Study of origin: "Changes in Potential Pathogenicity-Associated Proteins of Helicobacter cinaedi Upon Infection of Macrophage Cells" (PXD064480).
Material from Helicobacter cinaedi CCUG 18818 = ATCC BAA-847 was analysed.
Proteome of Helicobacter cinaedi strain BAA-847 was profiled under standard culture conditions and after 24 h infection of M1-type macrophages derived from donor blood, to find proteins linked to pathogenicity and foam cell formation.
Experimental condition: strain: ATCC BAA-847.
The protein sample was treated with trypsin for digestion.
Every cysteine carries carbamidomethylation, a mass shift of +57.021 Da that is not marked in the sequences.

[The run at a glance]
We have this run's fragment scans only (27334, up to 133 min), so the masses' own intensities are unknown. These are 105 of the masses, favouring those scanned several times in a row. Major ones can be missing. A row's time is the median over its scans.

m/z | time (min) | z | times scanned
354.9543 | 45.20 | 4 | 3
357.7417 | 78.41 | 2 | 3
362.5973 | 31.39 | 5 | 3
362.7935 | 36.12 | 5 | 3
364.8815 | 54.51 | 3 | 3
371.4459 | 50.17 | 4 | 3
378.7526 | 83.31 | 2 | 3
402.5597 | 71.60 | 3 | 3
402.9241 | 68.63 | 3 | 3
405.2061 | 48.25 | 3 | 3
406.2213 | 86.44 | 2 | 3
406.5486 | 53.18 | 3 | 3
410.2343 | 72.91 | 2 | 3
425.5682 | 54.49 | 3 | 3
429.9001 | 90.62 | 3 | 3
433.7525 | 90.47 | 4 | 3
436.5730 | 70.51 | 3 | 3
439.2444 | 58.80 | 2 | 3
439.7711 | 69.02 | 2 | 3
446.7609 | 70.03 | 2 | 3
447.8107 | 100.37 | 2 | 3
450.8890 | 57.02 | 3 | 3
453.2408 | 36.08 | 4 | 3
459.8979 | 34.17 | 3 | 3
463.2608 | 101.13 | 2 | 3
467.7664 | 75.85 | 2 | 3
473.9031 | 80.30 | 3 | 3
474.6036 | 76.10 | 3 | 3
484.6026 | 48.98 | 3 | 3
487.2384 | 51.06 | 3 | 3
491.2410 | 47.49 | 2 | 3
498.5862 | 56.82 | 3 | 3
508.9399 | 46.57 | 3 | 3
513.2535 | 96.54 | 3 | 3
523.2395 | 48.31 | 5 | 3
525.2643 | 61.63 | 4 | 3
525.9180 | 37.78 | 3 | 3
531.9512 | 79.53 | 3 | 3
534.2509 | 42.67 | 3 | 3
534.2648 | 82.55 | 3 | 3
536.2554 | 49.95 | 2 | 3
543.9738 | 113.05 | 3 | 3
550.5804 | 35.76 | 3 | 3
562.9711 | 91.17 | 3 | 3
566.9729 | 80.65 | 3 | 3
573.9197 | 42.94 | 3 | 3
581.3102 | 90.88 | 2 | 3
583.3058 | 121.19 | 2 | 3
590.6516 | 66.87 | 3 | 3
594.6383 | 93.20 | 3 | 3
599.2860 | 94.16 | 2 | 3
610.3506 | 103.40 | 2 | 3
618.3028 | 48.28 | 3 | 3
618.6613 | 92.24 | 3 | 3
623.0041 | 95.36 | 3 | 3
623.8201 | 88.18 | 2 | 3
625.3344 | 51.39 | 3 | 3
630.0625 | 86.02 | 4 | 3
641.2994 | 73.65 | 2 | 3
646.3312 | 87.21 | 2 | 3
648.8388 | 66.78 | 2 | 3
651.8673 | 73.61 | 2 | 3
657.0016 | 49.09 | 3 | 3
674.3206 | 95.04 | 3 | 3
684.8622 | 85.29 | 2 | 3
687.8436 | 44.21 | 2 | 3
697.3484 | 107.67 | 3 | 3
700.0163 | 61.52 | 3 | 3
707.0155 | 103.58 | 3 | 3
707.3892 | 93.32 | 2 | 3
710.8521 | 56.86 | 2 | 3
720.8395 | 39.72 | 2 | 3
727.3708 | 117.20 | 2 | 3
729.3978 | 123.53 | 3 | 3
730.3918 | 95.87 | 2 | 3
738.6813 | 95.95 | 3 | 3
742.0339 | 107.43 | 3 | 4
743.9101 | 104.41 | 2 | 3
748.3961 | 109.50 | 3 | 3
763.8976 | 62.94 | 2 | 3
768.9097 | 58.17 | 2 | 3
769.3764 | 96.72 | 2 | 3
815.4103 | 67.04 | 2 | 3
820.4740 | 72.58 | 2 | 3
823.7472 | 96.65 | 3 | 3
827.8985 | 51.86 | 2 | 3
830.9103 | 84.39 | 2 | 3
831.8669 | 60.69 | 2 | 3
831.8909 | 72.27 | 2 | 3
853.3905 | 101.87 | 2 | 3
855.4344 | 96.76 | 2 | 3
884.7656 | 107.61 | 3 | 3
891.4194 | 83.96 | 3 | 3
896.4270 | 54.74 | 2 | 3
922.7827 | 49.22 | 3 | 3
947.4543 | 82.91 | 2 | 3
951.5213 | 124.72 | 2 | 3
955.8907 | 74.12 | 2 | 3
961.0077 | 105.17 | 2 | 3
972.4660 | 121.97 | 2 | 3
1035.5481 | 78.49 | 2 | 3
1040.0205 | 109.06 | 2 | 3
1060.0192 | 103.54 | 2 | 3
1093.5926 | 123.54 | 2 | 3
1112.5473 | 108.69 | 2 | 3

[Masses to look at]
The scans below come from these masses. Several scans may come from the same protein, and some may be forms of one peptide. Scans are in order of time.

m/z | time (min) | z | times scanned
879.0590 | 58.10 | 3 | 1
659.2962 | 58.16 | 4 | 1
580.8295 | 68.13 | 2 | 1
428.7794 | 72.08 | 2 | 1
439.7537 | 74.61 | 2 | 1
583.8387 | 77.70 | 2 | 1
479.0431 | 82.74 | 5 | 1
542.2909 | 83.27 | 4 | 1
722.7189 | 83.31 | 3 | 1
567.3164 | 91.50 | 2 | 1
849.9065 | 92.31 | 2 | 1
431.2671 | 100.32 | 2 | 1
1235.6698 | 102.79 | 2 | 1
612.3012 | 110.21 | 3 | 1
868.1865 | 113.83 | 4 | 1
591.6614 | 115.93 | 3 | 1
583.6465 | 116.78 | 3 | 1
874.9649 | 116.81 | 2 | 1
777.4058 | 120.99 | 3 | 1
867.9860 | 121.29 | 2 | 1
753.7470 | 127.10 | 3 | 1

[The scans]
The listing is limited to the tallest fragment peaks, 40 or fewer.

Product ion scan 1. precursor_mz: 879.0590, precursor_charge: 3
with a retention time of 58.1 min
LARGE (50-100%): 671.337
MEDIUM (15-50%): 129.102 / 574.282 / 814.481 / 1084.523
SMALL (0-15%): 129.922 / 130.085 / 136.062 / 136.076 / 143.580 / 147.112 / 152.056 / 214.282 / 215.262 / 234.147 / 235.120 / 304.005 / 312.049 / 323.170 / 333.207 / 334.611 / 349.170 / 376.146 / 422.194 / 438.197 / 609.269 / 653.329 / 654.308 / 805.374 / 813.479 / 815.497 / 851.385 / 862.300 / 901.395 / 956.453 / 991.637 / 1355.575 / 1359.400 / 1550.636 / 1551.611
Candidate: KMGYEPHLQPYDCNTEPPQDSK picked at isotope +1 - good, 90%
Protein: Copper-transporting ATPase (HCBAA847_2097, A0AAI8QI03)
Peak identities: 671.337 y6; 129.102 y1-H2O; 1084.523 b9; 574.282 y5; 956.453 b8; 438.197 internal-PPQD; 609.269 b5; 1550.636 y13; 653.329 y6-H2O; 235.120 internal-PH; 422.194 b7++; 136.076 Imm-Y; 147.112 y1; 234.147 y2; 349.170 y3; 654.308 y6-NH3; 376.146 internal-PYD; 323.170 internal-PPQ; 130.085 y1-NH3

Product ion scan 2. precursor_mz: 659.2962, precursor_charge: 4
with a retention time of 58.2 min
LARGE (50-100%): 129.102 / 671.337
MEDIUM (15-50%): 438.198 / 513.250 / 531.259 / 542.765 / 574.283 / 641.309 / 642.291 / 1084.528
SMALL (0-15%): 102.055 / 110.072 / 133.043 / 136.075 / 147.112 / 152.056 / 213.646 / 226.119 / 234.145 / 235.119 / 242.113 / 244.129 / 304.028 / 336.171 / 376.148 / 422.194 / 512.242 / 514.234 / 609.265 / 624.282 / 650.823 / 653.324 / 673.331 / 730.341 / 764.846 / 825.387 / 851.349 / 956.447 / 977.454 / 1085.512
Candidate: KMGYEPHLQPYDCNTEPPQDSK - good, 90%
Protein: Copper-transporting ATPase (HCBAA847_2097, A0AAI8QI03)
Peak identities: 671.337 y6; 129.102 y1-H2O; 574.283 y5; 542.765 b9++; 438.198 internal-PPQD; 1084.528 b9; 336.171 y6++; 730.341 b12++; 234.145 y2; 226.119 internal-QP; 235.119 internal-PH; 376.148 internal-PYD; 653.324 y6-H2O; 422.194 b7++; 136.075 Imm-Y; 147.112 y1; 110.072 Imm-H; 609.265 b5; 102.055 Imm-E; 133.043 Imm-C(cam)

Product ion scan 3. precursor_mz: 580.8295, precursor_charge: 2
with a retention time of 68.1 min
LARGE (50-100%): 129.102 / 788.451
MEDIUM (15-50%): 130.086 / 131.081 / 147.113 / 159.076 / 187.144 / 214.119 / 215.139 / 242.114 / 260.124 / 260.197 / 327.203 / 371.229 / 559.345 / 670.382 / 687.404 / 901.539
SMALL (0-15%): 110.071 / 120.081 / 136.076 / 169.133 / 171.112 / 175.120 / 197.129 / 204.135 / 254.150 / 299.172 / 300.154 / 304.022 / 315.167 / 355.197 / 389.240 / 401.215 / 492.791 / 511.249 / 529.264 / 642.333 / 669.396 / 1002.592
Candidate: TGTLTQGLEIK - firm, 99%
Protein: Copper-transporting ATPase (HCBAA847_2097, A0AAI8QI03)
Peak identities: 788.451 y7; 129.102 y1-H2O; 559.345 y5; 147.113 y1; 260.124 b3; 159.076 b2; 242.114 b3-H2O; 260.197 y2; 187.144 internal-TL-CO; 901.539 y8; 687.404 y6; 670.382 y6-NH3; 130.086 y1-NH3; 371.229 y3-H2O; 131.081 a2; 215.139 internal-TL; 389.240 y3; 492.791 y9-H2O++; 300.154 internal-GLE; 355.197 b4-H2O; 299.172 internal-QGL; 1002.592 y9; 197.129 internal-TL-H2O; 669.396 y6-H2O; 171.112 internal-GL

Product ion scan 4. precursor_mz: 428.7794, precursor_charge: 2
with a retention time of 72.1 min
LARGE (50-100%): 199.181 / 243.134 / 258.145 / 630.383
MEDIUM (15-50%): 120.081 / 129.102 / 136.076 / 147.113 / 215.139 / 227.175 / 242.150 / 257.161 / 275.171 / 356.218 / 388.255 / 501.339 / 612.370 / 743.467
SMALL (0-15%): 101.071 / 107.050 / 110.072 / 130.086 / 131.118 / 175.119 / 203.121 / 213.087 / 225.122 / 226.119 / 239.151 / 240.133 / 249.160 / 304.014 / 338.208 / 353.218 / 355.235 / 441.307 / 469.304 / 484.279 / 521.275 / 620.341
Candidate: ILELIQK - firm, 99%
Protein: Copper-transporting ATPase (HCBAA847_2097, A0AAI8QI03)
Peak identities: 199.181 a2; 630.383 y5; 243.134 internal-LE; 258.145 y2-NH3; 356.218 b3; 743.467 y6; 275.171 y2; 257.161 y2-H2O; 388.255 y3; 227.175 b2; 129.102 y1-H2O; 501.339 y4; 215.139 internal-LE-CO; 612.370 y5-H2O; 242.150 internal-IQ; 147.113 y1; 130.086 y1-NH3; 355.235 internal-LIQ; 225.122 internal-LE-H2O; 338.208 b3-H2O; 484.279 internal-ELIQ; 101.071 Imm-Q; 441.307 a4; 469.304 b4

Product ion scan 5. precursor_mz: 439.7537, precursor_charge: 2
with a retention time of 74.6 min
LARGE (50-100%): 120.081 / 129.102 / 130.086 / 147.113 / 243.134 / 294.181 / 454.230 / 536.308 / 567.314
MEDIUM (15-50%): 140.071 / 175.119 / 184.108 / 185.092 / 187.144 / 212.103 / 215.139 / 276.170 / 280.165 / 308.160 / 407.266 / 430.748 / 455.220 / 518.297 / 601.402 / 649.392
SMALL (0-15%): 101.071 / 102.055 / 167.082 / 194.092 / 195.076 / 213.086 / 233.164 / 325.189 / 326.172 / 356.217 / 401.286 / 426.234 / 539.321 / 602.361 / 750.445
Candidate: QTLELFK - firm, 99%
Protein: Copper-transporting ATPase (HCBAA847_2097, A0AAI8QI03)
Peak identities: 294.181 y2; 147.113 y1; 454.230 b4-H2O; 120.081 Imm-F; 129.102 y1-H2O; 130.086 y1-NH3; 243.134 internal-LE; 567.314 b5-H2O; 536.308 y4; 407.266 y3; 430.748 precursor-H2O++; 649.392 y5; 518.297 y4-H2O; 187.144 internal-TL-CO; 212.103 b2-H2O; 215.139 internal-TL; 276.170 y2-H2O; 356.217 internal-LEL; 326.172 b3-NH3; 750.445 y6; 213.086 b2-NH3; 325.189 b3-H2O; 102.055 Imm-E; 101.071 a1

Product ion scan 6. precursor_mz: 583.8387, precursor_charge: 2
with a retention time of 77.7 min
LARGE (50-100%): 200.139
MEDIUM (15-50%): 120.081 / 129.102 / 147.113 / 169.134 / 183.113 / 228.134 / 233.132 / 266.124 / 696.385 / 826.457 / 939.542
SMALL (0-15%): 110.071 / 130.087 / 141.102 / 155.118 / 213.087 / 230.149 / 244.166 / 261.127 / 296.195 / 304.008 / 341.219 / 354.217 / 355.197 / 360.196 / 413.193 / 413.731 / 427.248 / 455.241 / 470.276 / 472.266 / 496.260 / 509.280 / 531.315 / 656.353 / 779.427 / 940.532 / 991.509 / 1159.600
Candidate: NLIGLFHQPK - firm, 99%
Protein: 3-dehydroquinate synthase (aroB, A0AAI8MP53)
Peak identities: 200.139 a2; 129.102 y1-H2O; 228.134 b2; 826.457 y7; 939.542 y8; 266.124 internal-HQ; 120.081 Imm-F; 147.113 y1; 341.219 b3; 413.193 internal-FHQ; 130.087 y1-NH3; 656.353 y5; 509.280 y4; 244.166 y2; 355.197 y3-NH3; 455.241 internal-GLFH; 413.731 y7++; 110.071 Imm-H; 470.276 y8++
Apparently also in the isolation window: M(ox)LVTKPAPDFTAEAIK (3+), giving 261.127 b2; 360.196 b3; 531.315 y5; 779.427 y7; 991.509 y9; 1159.600 y11

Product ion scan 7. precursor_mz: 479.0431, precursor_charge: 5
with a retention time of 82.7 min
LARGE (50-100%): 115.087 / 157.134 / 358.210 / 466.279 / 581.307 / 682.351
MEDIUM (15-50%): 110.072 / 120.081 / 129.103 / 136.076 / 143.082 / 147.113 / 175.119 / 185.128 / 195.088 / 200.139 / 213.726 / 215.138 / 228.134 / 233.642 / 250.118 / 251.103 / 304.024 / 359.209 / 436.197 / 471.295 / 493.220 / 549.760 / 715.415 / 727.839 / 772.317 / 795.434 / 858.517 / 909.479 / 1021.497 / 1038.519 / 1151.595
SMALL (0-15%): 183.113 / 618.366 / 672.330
Candidate: AALNYGHTFGHAIENLTDYKR - good, 90%
Protein: 3-dehydroquinate synthase (aroB, A0AAI8MP53)
Peak identities: 682.351 y5; 157.134 internal-AL-CO; 115.087 a2; 581.307 y4; 466.279 y3; 110.072 Imm-H; 215.138 internal-LT; 136.076 Imm-Y; 120.081 Imm-F; 175.119 y1; 1038.519 y8; 233.642 y3++; 909.479 y7; 795.434 y6; 228.134 internal-LN; 143.082 b2; 1151.595 y9; 1021.497 y8-NH3; 185.128 internal-AL; 195.088 internal-GH; 200.139 internal-LN-CO

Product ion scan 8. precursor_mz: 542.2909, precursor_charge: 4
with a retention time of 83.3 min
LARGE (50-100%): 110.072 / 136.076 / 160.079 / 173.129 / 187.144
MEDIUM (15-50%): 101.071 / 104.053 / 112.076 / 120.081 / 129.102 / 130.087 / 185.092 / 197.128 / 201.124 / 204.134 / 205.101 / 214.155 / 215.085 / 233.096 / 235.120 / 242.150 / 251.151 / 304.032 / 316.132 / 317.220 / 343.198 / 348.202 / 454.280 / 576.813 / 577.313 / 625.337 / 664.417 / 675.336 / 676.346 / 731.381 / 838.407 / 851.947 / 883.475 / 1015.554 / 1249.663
Candidate: MTTLQIQTPHSTYPIHIGK - good, 90%
Protein: 3-dehydroquinate synthase (aroB, A0AAI8MP53)
Peak identities: 110.072 Imm-H; 136.076 Imm-Y; 316.132 b3-H2O; 205.101 a2; 664.417 y6; 242.150 internal-LQ; 129.102 y1-H2O; 104.053 Imm-M; 317.220 y3; 101.071 Imm-Q; 1249.663 y11; 454.280 y4; 1015.554 y9; 233.096 b2; 577.313 y10++ isotope; 204.134 y2; 215.085 b2-H2O; 576.813 y10++; 235.120 internal-PH; 731.381 y13-NH3++; 251.151 internal-IH; 130.087 y1-NH3; 625.337 y11++; 343.198 internal-TLQ; 214.155 internal-LQ-CO; 851.947 y15-NH3++; 348.202 internal-PIH

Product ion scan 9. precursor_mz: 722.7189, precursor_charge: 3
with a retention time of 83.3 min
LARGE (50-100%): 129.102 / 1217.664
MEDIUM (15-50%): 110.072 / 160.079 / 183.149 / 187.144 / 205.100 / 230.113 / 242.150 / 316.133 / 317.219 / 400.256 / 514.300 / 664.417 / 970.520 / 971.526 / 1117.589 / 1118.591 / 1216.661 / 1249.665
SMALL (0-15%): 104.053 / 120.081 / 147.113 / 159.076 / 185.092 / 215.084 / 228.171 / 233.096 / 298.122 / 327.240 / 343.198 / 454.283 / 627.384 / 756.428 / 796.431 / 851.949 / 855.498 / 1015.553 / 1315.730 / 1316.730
The same neutral mass as scan 8, at another charge and at about the same time. Recurring here: that scan's b2, y3, y4, y6, y9 and y11.
Candidate: MTTLQIQTPHSTYPIHIGK - good, 90%
Protein: 3-dehydroquinate synthase (aroB, A0AAI8MP53)
Peak identities: 129.102 y1-H2O; 1249.665 y11; 316.133 b3-H2O; 110.072 Imm-H; 205.100 a2; 664.417 y6; 317.219 y3; 215.084 b2-H2O; 343.198 internal-TLQ; 147.113 y1; 796.431 y14++; 233.096 b2; 454.283 y4; 104.053 Imm-M; 1015.553 y9; 851.949 y15-NH3++

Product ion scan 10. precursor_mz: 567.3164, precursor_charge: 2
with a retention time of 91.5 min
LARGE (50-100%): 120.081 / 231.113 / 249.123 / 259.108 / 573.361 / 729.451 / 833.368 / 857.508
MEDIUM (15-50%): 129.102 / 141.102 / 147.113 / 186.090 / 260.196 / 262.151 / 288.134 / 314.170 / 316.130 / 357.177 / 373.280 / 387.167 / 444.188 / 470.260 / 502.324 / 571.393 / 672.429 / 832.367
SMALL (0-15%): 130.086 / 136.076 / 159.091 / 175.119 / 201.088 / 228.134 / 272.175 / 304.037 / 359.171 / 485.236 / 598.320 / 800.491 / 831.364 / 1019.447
Candidate: EFGAGVAEIIK - firm, 99%
Protein: 3-dehydroquinate synthase (aroB, A0AAI8MP53)
Peak identities: 259.108 b2-H2O; 249.123 a2; 729.451 y7; 573.361 y5; 857.508 y9; 120.081 Imm-F; 260.196 y2; 316.130 b3-H2O; 129.102 y1-H2O; 147.113 y1; 444.188 b5-H2O; 387.167 b4-H2O; 314.170 internal-AEI; 357.177 internal-GVAE; 373.280 y3; 672.429 y6; 502.324 y4; 800.491 y8; 201.088 internal-AE; 130.086 y1-NH3; 228.134 internal-AGV

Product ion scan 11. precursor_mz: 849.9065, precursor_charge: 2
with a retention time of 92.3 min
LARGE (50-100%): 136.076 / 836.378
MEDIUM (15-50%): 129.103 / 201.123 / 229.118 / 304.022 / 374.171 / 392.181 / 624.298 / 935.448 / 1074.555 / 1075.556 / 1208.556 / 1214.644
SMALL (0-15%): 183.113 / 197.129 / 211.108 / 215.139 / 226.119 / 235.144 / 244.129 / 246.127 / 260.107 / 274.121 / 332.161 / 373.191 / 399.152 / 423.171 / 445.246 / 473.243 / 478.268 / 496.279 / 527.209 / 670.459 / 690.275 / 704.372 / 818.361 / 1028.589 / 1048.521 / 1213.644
Candidate: EVYVCIVPDGEQYK - firm, 99%
Protein: 3-dehydroquinate synthase (aroB, A0AAI8MP53)
Peak identities: 836.378 y7; 136.076 Imm-Y; 229.118 b2; 935.448 y8; 624.298 y5; 201.123 a2; 1208.556 y10; 392.181 b3; 129.103 y1-H2O; 374.171 b3-H2O; 246.127 internal-CI-CO; 274.121 internal-CI; 373.191 internal-VCI; 527.209 internal-PDGEQ; 1048.521 y9; 197.129 internal-VP; 423.171 internal-YVC; 818.361 y7-H2O; 260.107 internal-VC; 211.108 b2-H2O; 399.152 internal-PDGE; 690.275 internal-PDGEQY; 473.243 b4-H2O

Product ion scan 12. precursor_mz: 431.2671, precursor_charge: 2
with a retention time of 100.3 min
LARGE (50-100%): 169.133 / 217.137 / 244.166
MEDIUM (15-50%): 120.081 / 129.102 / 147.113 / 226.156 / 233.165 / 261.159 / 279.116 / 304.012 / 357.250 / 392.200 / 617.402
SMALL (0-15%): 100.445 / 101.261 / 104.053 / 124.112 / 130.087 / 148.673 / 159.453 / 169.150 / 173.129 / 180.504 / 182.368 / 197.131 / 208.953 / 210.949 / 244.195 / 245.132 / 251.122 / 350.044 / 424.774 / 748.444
Candidate: IMFILPK - firm, 99%
Protein: 3-dehydroquinate synthase (aroB, A0AAI8MP53)
Peak identities: 244.166 y2; 217.137 a2; 392.200 b3; 279.116 internal-MF; 357.250 y3; 261.159 internal-FI; 617.402 y5; 233.165 internal-FI-CO; 120.081 Imm-F; 129.102 y1-H2O; 147.113 y1; 226.156 y2-H2O; 748.444 y6; 245.132 b2; 130.087 y1-NH3; 104.053 Imm-M; 251.122 internal-MF-CO

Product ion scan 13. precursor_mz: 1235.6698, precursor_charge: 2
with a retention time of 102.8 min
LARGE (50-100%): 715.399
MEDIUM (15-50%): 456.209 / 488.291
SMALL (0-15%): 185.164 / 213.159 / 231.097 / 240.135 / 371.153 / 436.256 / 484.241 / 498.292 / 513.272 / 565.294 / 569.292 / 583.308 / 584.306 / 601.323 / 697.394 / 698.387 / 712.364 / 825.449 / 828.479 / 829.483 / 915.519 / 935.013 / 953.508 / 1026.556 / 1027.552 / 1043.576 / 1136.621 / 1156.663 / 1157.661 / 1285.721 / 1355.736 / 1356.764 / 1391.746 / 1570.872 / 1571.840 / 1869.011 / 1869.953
Candidate: VLTESAPSLSQAQIQSIPTQEIK picked at isotope +2 - fair, 70%; VLTESAPSLSQ(deam)AQIQSIPTQEIK picked at isotope +1 - speculative, 10%; VLTESAPSLSQAQ(deam)IQSIPTQEIK picked at isotope +1 - speculative, 5%
A deamidated peptide is hard to tell from a heavier isotope of the unmodified one.
Protein: Copper-transporting ATPase (HCBAA847_2097, A0AAI8QI03)
Peak identities under the best match: 715.399 y6; 456.209 internal-PTQE; 569.292 internal-PTQEI; 915.519 y8; 584.306 internal-PSLSQA; 1043.576 y9; 583.308 b6-H2O; 1157.661 y10 isotope; 1027.552 y9-NH3 isotope; 1026.556 y9-NH3; 829.483 y7 isotope; 1156.663 y10; 697.394 y6-H2O; 828.479 y7; 213.159 b2; 601.323 b6; 1570.872 y14; 231.097 internal-TE; 1355.736 y12; 513.272 internal-PSLSQ; 185.164 a2

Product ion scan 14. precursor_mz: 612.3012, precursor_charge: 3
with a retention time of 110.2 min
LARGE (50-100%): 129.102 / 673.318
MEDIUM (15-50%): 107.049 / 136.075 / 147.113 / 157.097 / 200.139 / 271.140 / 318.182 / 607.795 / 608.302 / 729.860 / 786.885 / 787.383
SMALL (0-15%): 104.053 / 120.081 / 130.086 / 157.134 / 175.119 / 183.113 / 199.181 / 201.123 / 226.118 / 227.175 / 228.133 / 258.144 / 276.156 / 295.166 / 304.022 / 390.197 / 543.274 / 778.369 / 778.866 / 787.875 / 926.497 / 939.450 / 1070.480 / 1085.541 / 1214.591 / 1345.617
Candidate: unidentified

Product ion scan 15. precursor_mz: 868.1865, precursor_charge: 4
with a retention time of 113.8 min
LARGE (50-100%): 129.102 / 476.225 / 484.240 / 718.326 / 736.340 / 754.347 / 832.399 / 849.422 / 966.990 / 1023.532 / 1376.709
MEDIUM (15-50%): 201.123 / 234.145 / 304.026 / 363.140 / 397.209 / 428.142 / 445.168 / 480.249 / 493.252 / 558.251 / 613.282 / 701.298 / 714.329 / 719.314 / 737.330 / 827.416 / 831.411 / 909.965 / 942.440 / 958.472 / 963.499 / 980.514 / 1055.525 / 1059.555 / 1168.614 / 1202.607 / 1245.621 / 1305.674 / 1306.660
Candidate: QHNISSSIISGDNAINTQNVAHLLDITESYSK - firm, 99%
Protein: Copper-transporting ATPase (HCBAA847_2097, A0AAI8QI03)
Peak identities: 849.422 b8-H2O; 129.102 y1-H2O; 736.340 b7-H2O; 966.990 y17++; 754.347 b7; 1023.532 y18++; 484.240 y4; 476.225 b4-NH3; 1376.709 y12; 714.329 y6; 1305.674 y11; 234.145 y2; 942.440 y8; 1245.621 y23++; 737.330 b7-NH3; 1055.525 y9; 1168.614 y10; 827.416 y7; 980.514 b9; 201.123 internal-IS; 397.209 y3; 363.140 b3-NH3; 493.252 b4; 909.965 y16++; 958.472 y17-NH3++; 613.282 y5; 963.499 b9-NH3

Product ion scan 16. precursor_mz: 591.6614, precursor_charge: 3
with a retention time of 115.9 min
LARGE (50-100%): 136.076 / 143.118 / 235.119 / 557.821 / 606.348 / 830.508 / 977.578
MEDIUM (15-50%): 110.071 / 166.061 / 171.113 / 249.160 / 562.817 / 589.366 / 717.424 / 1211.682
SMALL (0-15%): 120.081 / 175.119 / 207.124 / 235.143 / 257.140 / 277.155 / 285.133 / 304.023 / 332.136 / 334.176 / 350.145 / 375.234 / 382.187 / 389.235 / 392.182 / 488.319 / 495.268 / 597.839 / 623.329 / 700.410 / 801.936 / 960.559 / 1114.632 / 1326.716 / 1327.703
Candidate: AVYIDPHFLQTLSLR - firm, 99%
Protein: 3-dehydroquinate synthase (aroB, A0AAI8MP53)
Peak identities: 143.118 a2; 136.076 Imm-Y; 977.578 y8; 235.119 internal-PH; 606.348 y10++; 830.508 y7; 557.821 y9++; 249.160 internal-YI-CO; 717.424 y6; 171.113 b2; 110.071 Imm-H; 1211.682 y10; 589.366 y5; 285.133 internal-HF; 175.119 y1; 1114.632 y9; 207.124 internal-PH-CO; 382.187 internal-PHF; 392.182 internal-YID; 375.234 y3; 334.176 b3; 1326.716 y11; 277.155 internal-YI; 597.839 y10-NH3++; 801.936 y13++; 120.081 Imm-F; 257.140 internal-HF-CO; 488.319 y4; 960.559 y8-NH3; 350.145 internal-DPH; 623.329 internal-PHFLQ; 495.268 internal-PHFL

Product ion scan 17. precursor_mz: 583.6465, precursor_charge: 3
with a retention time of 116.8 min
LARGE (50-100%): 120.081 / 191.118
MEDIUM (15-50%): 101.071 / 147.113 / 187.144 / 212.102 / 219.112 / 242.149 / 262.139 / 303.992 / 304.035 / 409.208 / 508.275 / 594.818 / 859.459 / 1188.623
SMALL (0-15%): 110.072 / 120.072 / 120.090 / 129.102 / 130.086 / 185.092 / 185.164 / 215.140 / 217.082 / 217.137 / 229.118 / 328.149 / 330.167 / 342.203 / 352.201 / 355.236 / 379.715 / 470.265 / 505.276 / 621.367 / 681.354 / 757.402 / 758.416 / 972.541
Candidate: AFQTLSEITHIVFDK - firm, 99%
Protein: Copper-transporting ATPase (HCBAA847_2097, A0AAI8QI03)
Peak identities: 120.081 Imm-F; 191.118 a2; 187.144 internal-TL-CO; 1188.623 y10; 409.208 y3; 262.139 y2; 101.071 Imm-Q; 859.459 y7; 219.112 b2; 508.275 y4; 594.818 y10++; 147.113 y1; 758.416 y6; 110.072 Imm-H; 215.140 internal-TL; 129.102 y1-H2O; 130.086 y1-NH3; 972.541 y8; 757.402 y13-NH3++; 217.082 internal-SE; 621.367 y5; 330.167 internal-LSE; 379.715 y6++

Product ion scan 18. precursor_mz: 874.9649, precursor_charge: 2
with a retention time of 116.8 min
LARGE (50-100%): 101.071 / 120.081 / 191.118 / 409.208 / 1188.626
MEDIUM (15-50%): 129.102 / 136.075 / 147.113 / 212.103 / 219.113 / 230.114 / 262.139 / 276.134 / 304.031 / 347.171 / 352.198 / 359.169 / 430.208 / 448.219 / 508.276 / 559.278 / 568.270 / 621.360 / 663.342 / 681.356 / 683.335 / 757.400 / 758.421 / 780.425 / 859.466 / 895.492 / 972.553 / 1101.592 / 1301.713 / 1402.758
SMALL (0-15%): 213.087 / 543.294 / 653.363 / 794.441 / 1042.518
The same neutral mass as scan 17, at another charge and at about the same time. The peaks in common include scan 17's y2, y3, y4, y5, y6, y7, y8 and y10.
Candidate: AFQTLSEITHIVFDK - firm, 99%
Protein: Copper-transporting ATPase (HCBAA847_2097, A0AAI8QI03)
Peak identities: 1188.626 y10; 191.118 a2; 120.081 Imm-F; 101.071 Imm-Q; 409.208 y3; 219.113 b2; 859.466 y7; 430.208 b4-H2O; 508.276 y4; 262.139 y2; 1301.713 y11; 347.171 b3; 1402.758 y12; 212.103 internal-QT-H2O; 147.113 y1; 758.421 y6; 1101.592 y9; 448.219 b4; 972.553 y8; 129.102 y1-H2O; 230.114 internal-QT; 621.360 y5; 276.134 internal-FQ; 757.400 y13-NH3++; 352.198 internal-ITH; 543.294 b5-H2O

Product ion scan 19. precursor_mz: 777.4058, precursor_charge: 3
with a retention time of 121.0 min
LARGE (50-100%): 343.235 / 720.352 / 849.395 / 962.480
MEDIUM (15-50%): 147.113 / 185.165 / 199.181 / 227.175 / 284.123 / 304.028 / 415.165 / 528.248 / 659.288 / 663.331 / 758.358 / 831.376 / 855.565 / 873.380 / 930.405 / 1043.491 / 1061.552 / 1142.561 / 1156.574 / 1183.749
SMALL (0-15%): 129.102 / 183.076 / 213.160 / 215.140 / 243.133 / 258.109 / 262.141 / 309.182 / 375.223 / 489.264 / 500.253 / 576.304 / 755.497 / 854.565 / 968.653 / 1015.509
Candidate: ILPGEMIMVDGIVIEGSSNLDK - firm, 99%
Protein: Copper-transporting ATPase (HCBAA847_2097, A0AAI8QI03)
Peak identities: 720.352 y7; 849.395 y8; 962.480 y9; 199.181 a2; 528.248 internal-PGEMI; 1061.552 y10; 659.288 internal-PGEMIM; 415.165 internal-PGEM; 147.113 y1; 284.123 internal-PGE; 227.175 b2; 185.165 internal-IV-CO; 663.331 y6; 1156.574 b11; 576.304 y5; 243.133 internal-IE; 262.141 y2; 213.160 internal-IV; 215.140 internal-IE-CO; 375.223 y3; 489.264 y4; 129.102 y1-H2O

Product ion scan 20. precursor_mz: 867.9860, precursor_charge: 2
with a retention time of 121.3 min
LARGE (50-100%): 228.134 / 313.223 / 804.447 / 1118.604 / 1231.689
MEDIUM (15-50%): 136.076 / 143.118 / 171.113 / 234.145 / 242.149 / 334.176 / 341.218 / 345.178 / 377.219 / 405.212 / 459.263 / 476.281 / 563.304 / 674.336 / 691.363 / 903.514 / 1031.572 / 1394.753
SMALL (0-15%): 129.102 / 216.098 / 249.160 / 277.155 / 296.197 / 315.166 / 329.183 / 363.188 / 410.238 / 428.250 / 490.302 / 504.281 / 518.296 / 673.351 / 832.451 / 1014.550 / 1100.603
Candidate: VAGLYLSQVLQSLESK - firm, 99%
Protein: 3-dehydroquinate synthase (aroB, A0AAI8MP53)
Peak identities: 1118.604 y10; 228.134 b3; 1231.689 y11; 804.447 y7; 313.223 a4; 563.304 y5; 1394.753 y12; 136.076 Imm-Y; 903.514 y8; 171.113 b2; 691.363 y6; 405.212 internal-AGLY; 341.218 b4; 242.149 internal-LQ; 143.118 a2; 1031.572 y9; 234.145 y2; 334.176 internal-GLY; 674.336 y6-NH3; 345.178 y3-H2O; 249.160 internal-LY-CO; 504.281 b5; 277.155 internal-LY; 363.188 y3; 1014.550 y9-NH3; 315.166 internal-SQV; 428.250 internal-LSQV; 216.098 internal-SQ; 673.351 y6-H2O; 129.102 y1-H2O; 329.183 internal-LSQ; 832.451 b8; 1100.603 y10-H2O

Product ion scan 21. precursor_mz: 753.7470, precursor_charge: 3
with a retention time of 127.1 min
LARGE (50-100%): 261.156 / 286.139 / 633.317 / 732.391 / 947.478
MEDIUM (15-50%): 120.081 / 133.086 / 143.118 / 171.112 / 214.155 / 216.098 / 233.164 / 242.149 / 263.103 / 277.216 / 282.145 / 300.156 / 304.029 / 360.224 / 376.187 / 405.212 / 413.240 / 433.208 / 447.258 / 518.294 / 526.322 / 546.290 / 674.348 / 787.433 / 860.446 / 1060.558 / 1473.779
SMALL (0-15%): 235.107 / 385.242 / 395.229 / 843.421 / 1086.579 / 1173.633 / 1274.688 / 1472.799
Candidate: GIDFIQIPTTLLSQVDASVGGK - firm, 99%
Protein: 3-dehydroquinate synthase (aroB, A0AAI8MP53)
Peak identities: 947.478 y10; 633.317 y7; 261.156 y3; 732.391 y8; 286.139 b3; 518.294 y6; 143.118 a2; 1060.558 y11; 433.208 b4; 120.081 Imm-F; 282.145 internal-PTT-H2O; 242.149 internal-IQ; 171.112 b2; 447.258 y5; 860.446 y9; 360.224 y4; 787.433 b7; 263.103 internal-DF; 413.240 internal-IPTT; 405.212 a4; 216.098 internal-SQ; 674.348 b6; 546.290 b5; 300.156 internal-PTT; 214.155 internal-IQ-CO; 526.322 internal-PTTLL; 376.187 internal-IDF; 235.107 internal-DF-CO; 843.421 y9-NH3; 1086.579 b10; 1472.799 y15; 1173.633 y12; 1274.688 y13

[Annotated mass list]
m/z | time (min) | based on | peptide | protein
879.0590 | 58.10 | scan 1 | KMGYEPHLQPYDCNTEPPQDSK picked at isotope +1 | Copper-transporting ATPase (A0AAI8QI03)
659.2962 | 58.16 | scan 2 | KMGYEPHLQPYDCNTEPPQDSK | Copper-transporting ATPase (A0AAI8QI03)
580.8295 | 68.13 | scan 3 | TGTLTQGLEIK | Copper-transporting ATPase (A0AAI8QI03)
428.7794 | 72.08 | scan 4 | ILELIQK | Copper-transporting ATPase (A0AAI8QI03)
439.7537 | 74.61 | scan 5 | QTLELFK | Copper-transporting ATPase (A0AAI8QI03)
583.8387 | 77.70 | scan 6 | NLIGLFHQPK | aroB
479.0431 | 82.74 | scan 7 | AALNYGHTFGHAIENLTDYKR | aroB
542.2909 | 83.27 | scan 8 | MTTLQIQTPHSTYPIHIGK | aroB
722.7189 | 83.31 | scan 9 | MTTLQIQTPHSTYPIHIGK | aroB
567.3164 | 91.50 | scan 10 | EFGAGVAEIIK | aroB
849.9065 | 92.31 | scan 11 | EVYVCIVPDGEQYK | aroB
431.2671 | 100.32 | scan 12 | IMFILPK | aroB
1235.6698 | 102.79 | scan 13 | VLTESAPSLSQAQIQSIPTQEIK picked at isotope +2 (uncertain) | Copper-transporting ATPase (A0AAI8QI03)
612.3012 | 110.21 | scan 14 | unassigned | -
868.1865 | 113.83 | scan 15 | QHNISSSIISGDNAINTQNVAHLLDITESYSK | Copper-transporting ATPase (A0AAI8QI03)
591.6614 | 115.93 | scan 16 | AVYIDPHFLQTLSLR | aroB
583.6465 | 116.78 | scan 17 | AFQTLSEITHIVFDK | Copper-transporting ATPase (A0AAI8QI03)
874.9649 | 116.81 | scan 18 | AFQTLSEITHIVFDK | Copper-transporting ATPase (A0AAI8QI03)
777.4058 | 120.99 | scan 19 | ILPGEMIMVDGIVIEGSSNLDK | Copper-transporting ATPase (A0AAI8QI03)
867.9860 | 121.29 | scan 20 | VAGLYLSQVLQSLESK | aroB
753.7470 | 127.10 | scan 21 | GIDFIQIPTTLLSQVDASVGGK | aroB

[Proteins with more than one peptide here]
- Scans 1, 2, 3, 4, 5, 13, 15, 17, 18 and 19: 8 peptides of Copper-transporting ATPase (HCBAA847_2097, A0AAI8QI03). These scans cover residues 62-83, 242-264, 271-292, 337-343, 429-454 and 569-607 of its 749 residues.
- Scans 6, 7, 8, 9, 10, 11, 12, 16, 20 and 21: 9 peptides of 3-dehydroquinate synthase (aroB, A0AAI8MP53). These scans cover residues 1-19, 37-66, 111-132, 142-177, 229-249 and 317-323 of its 348 residues.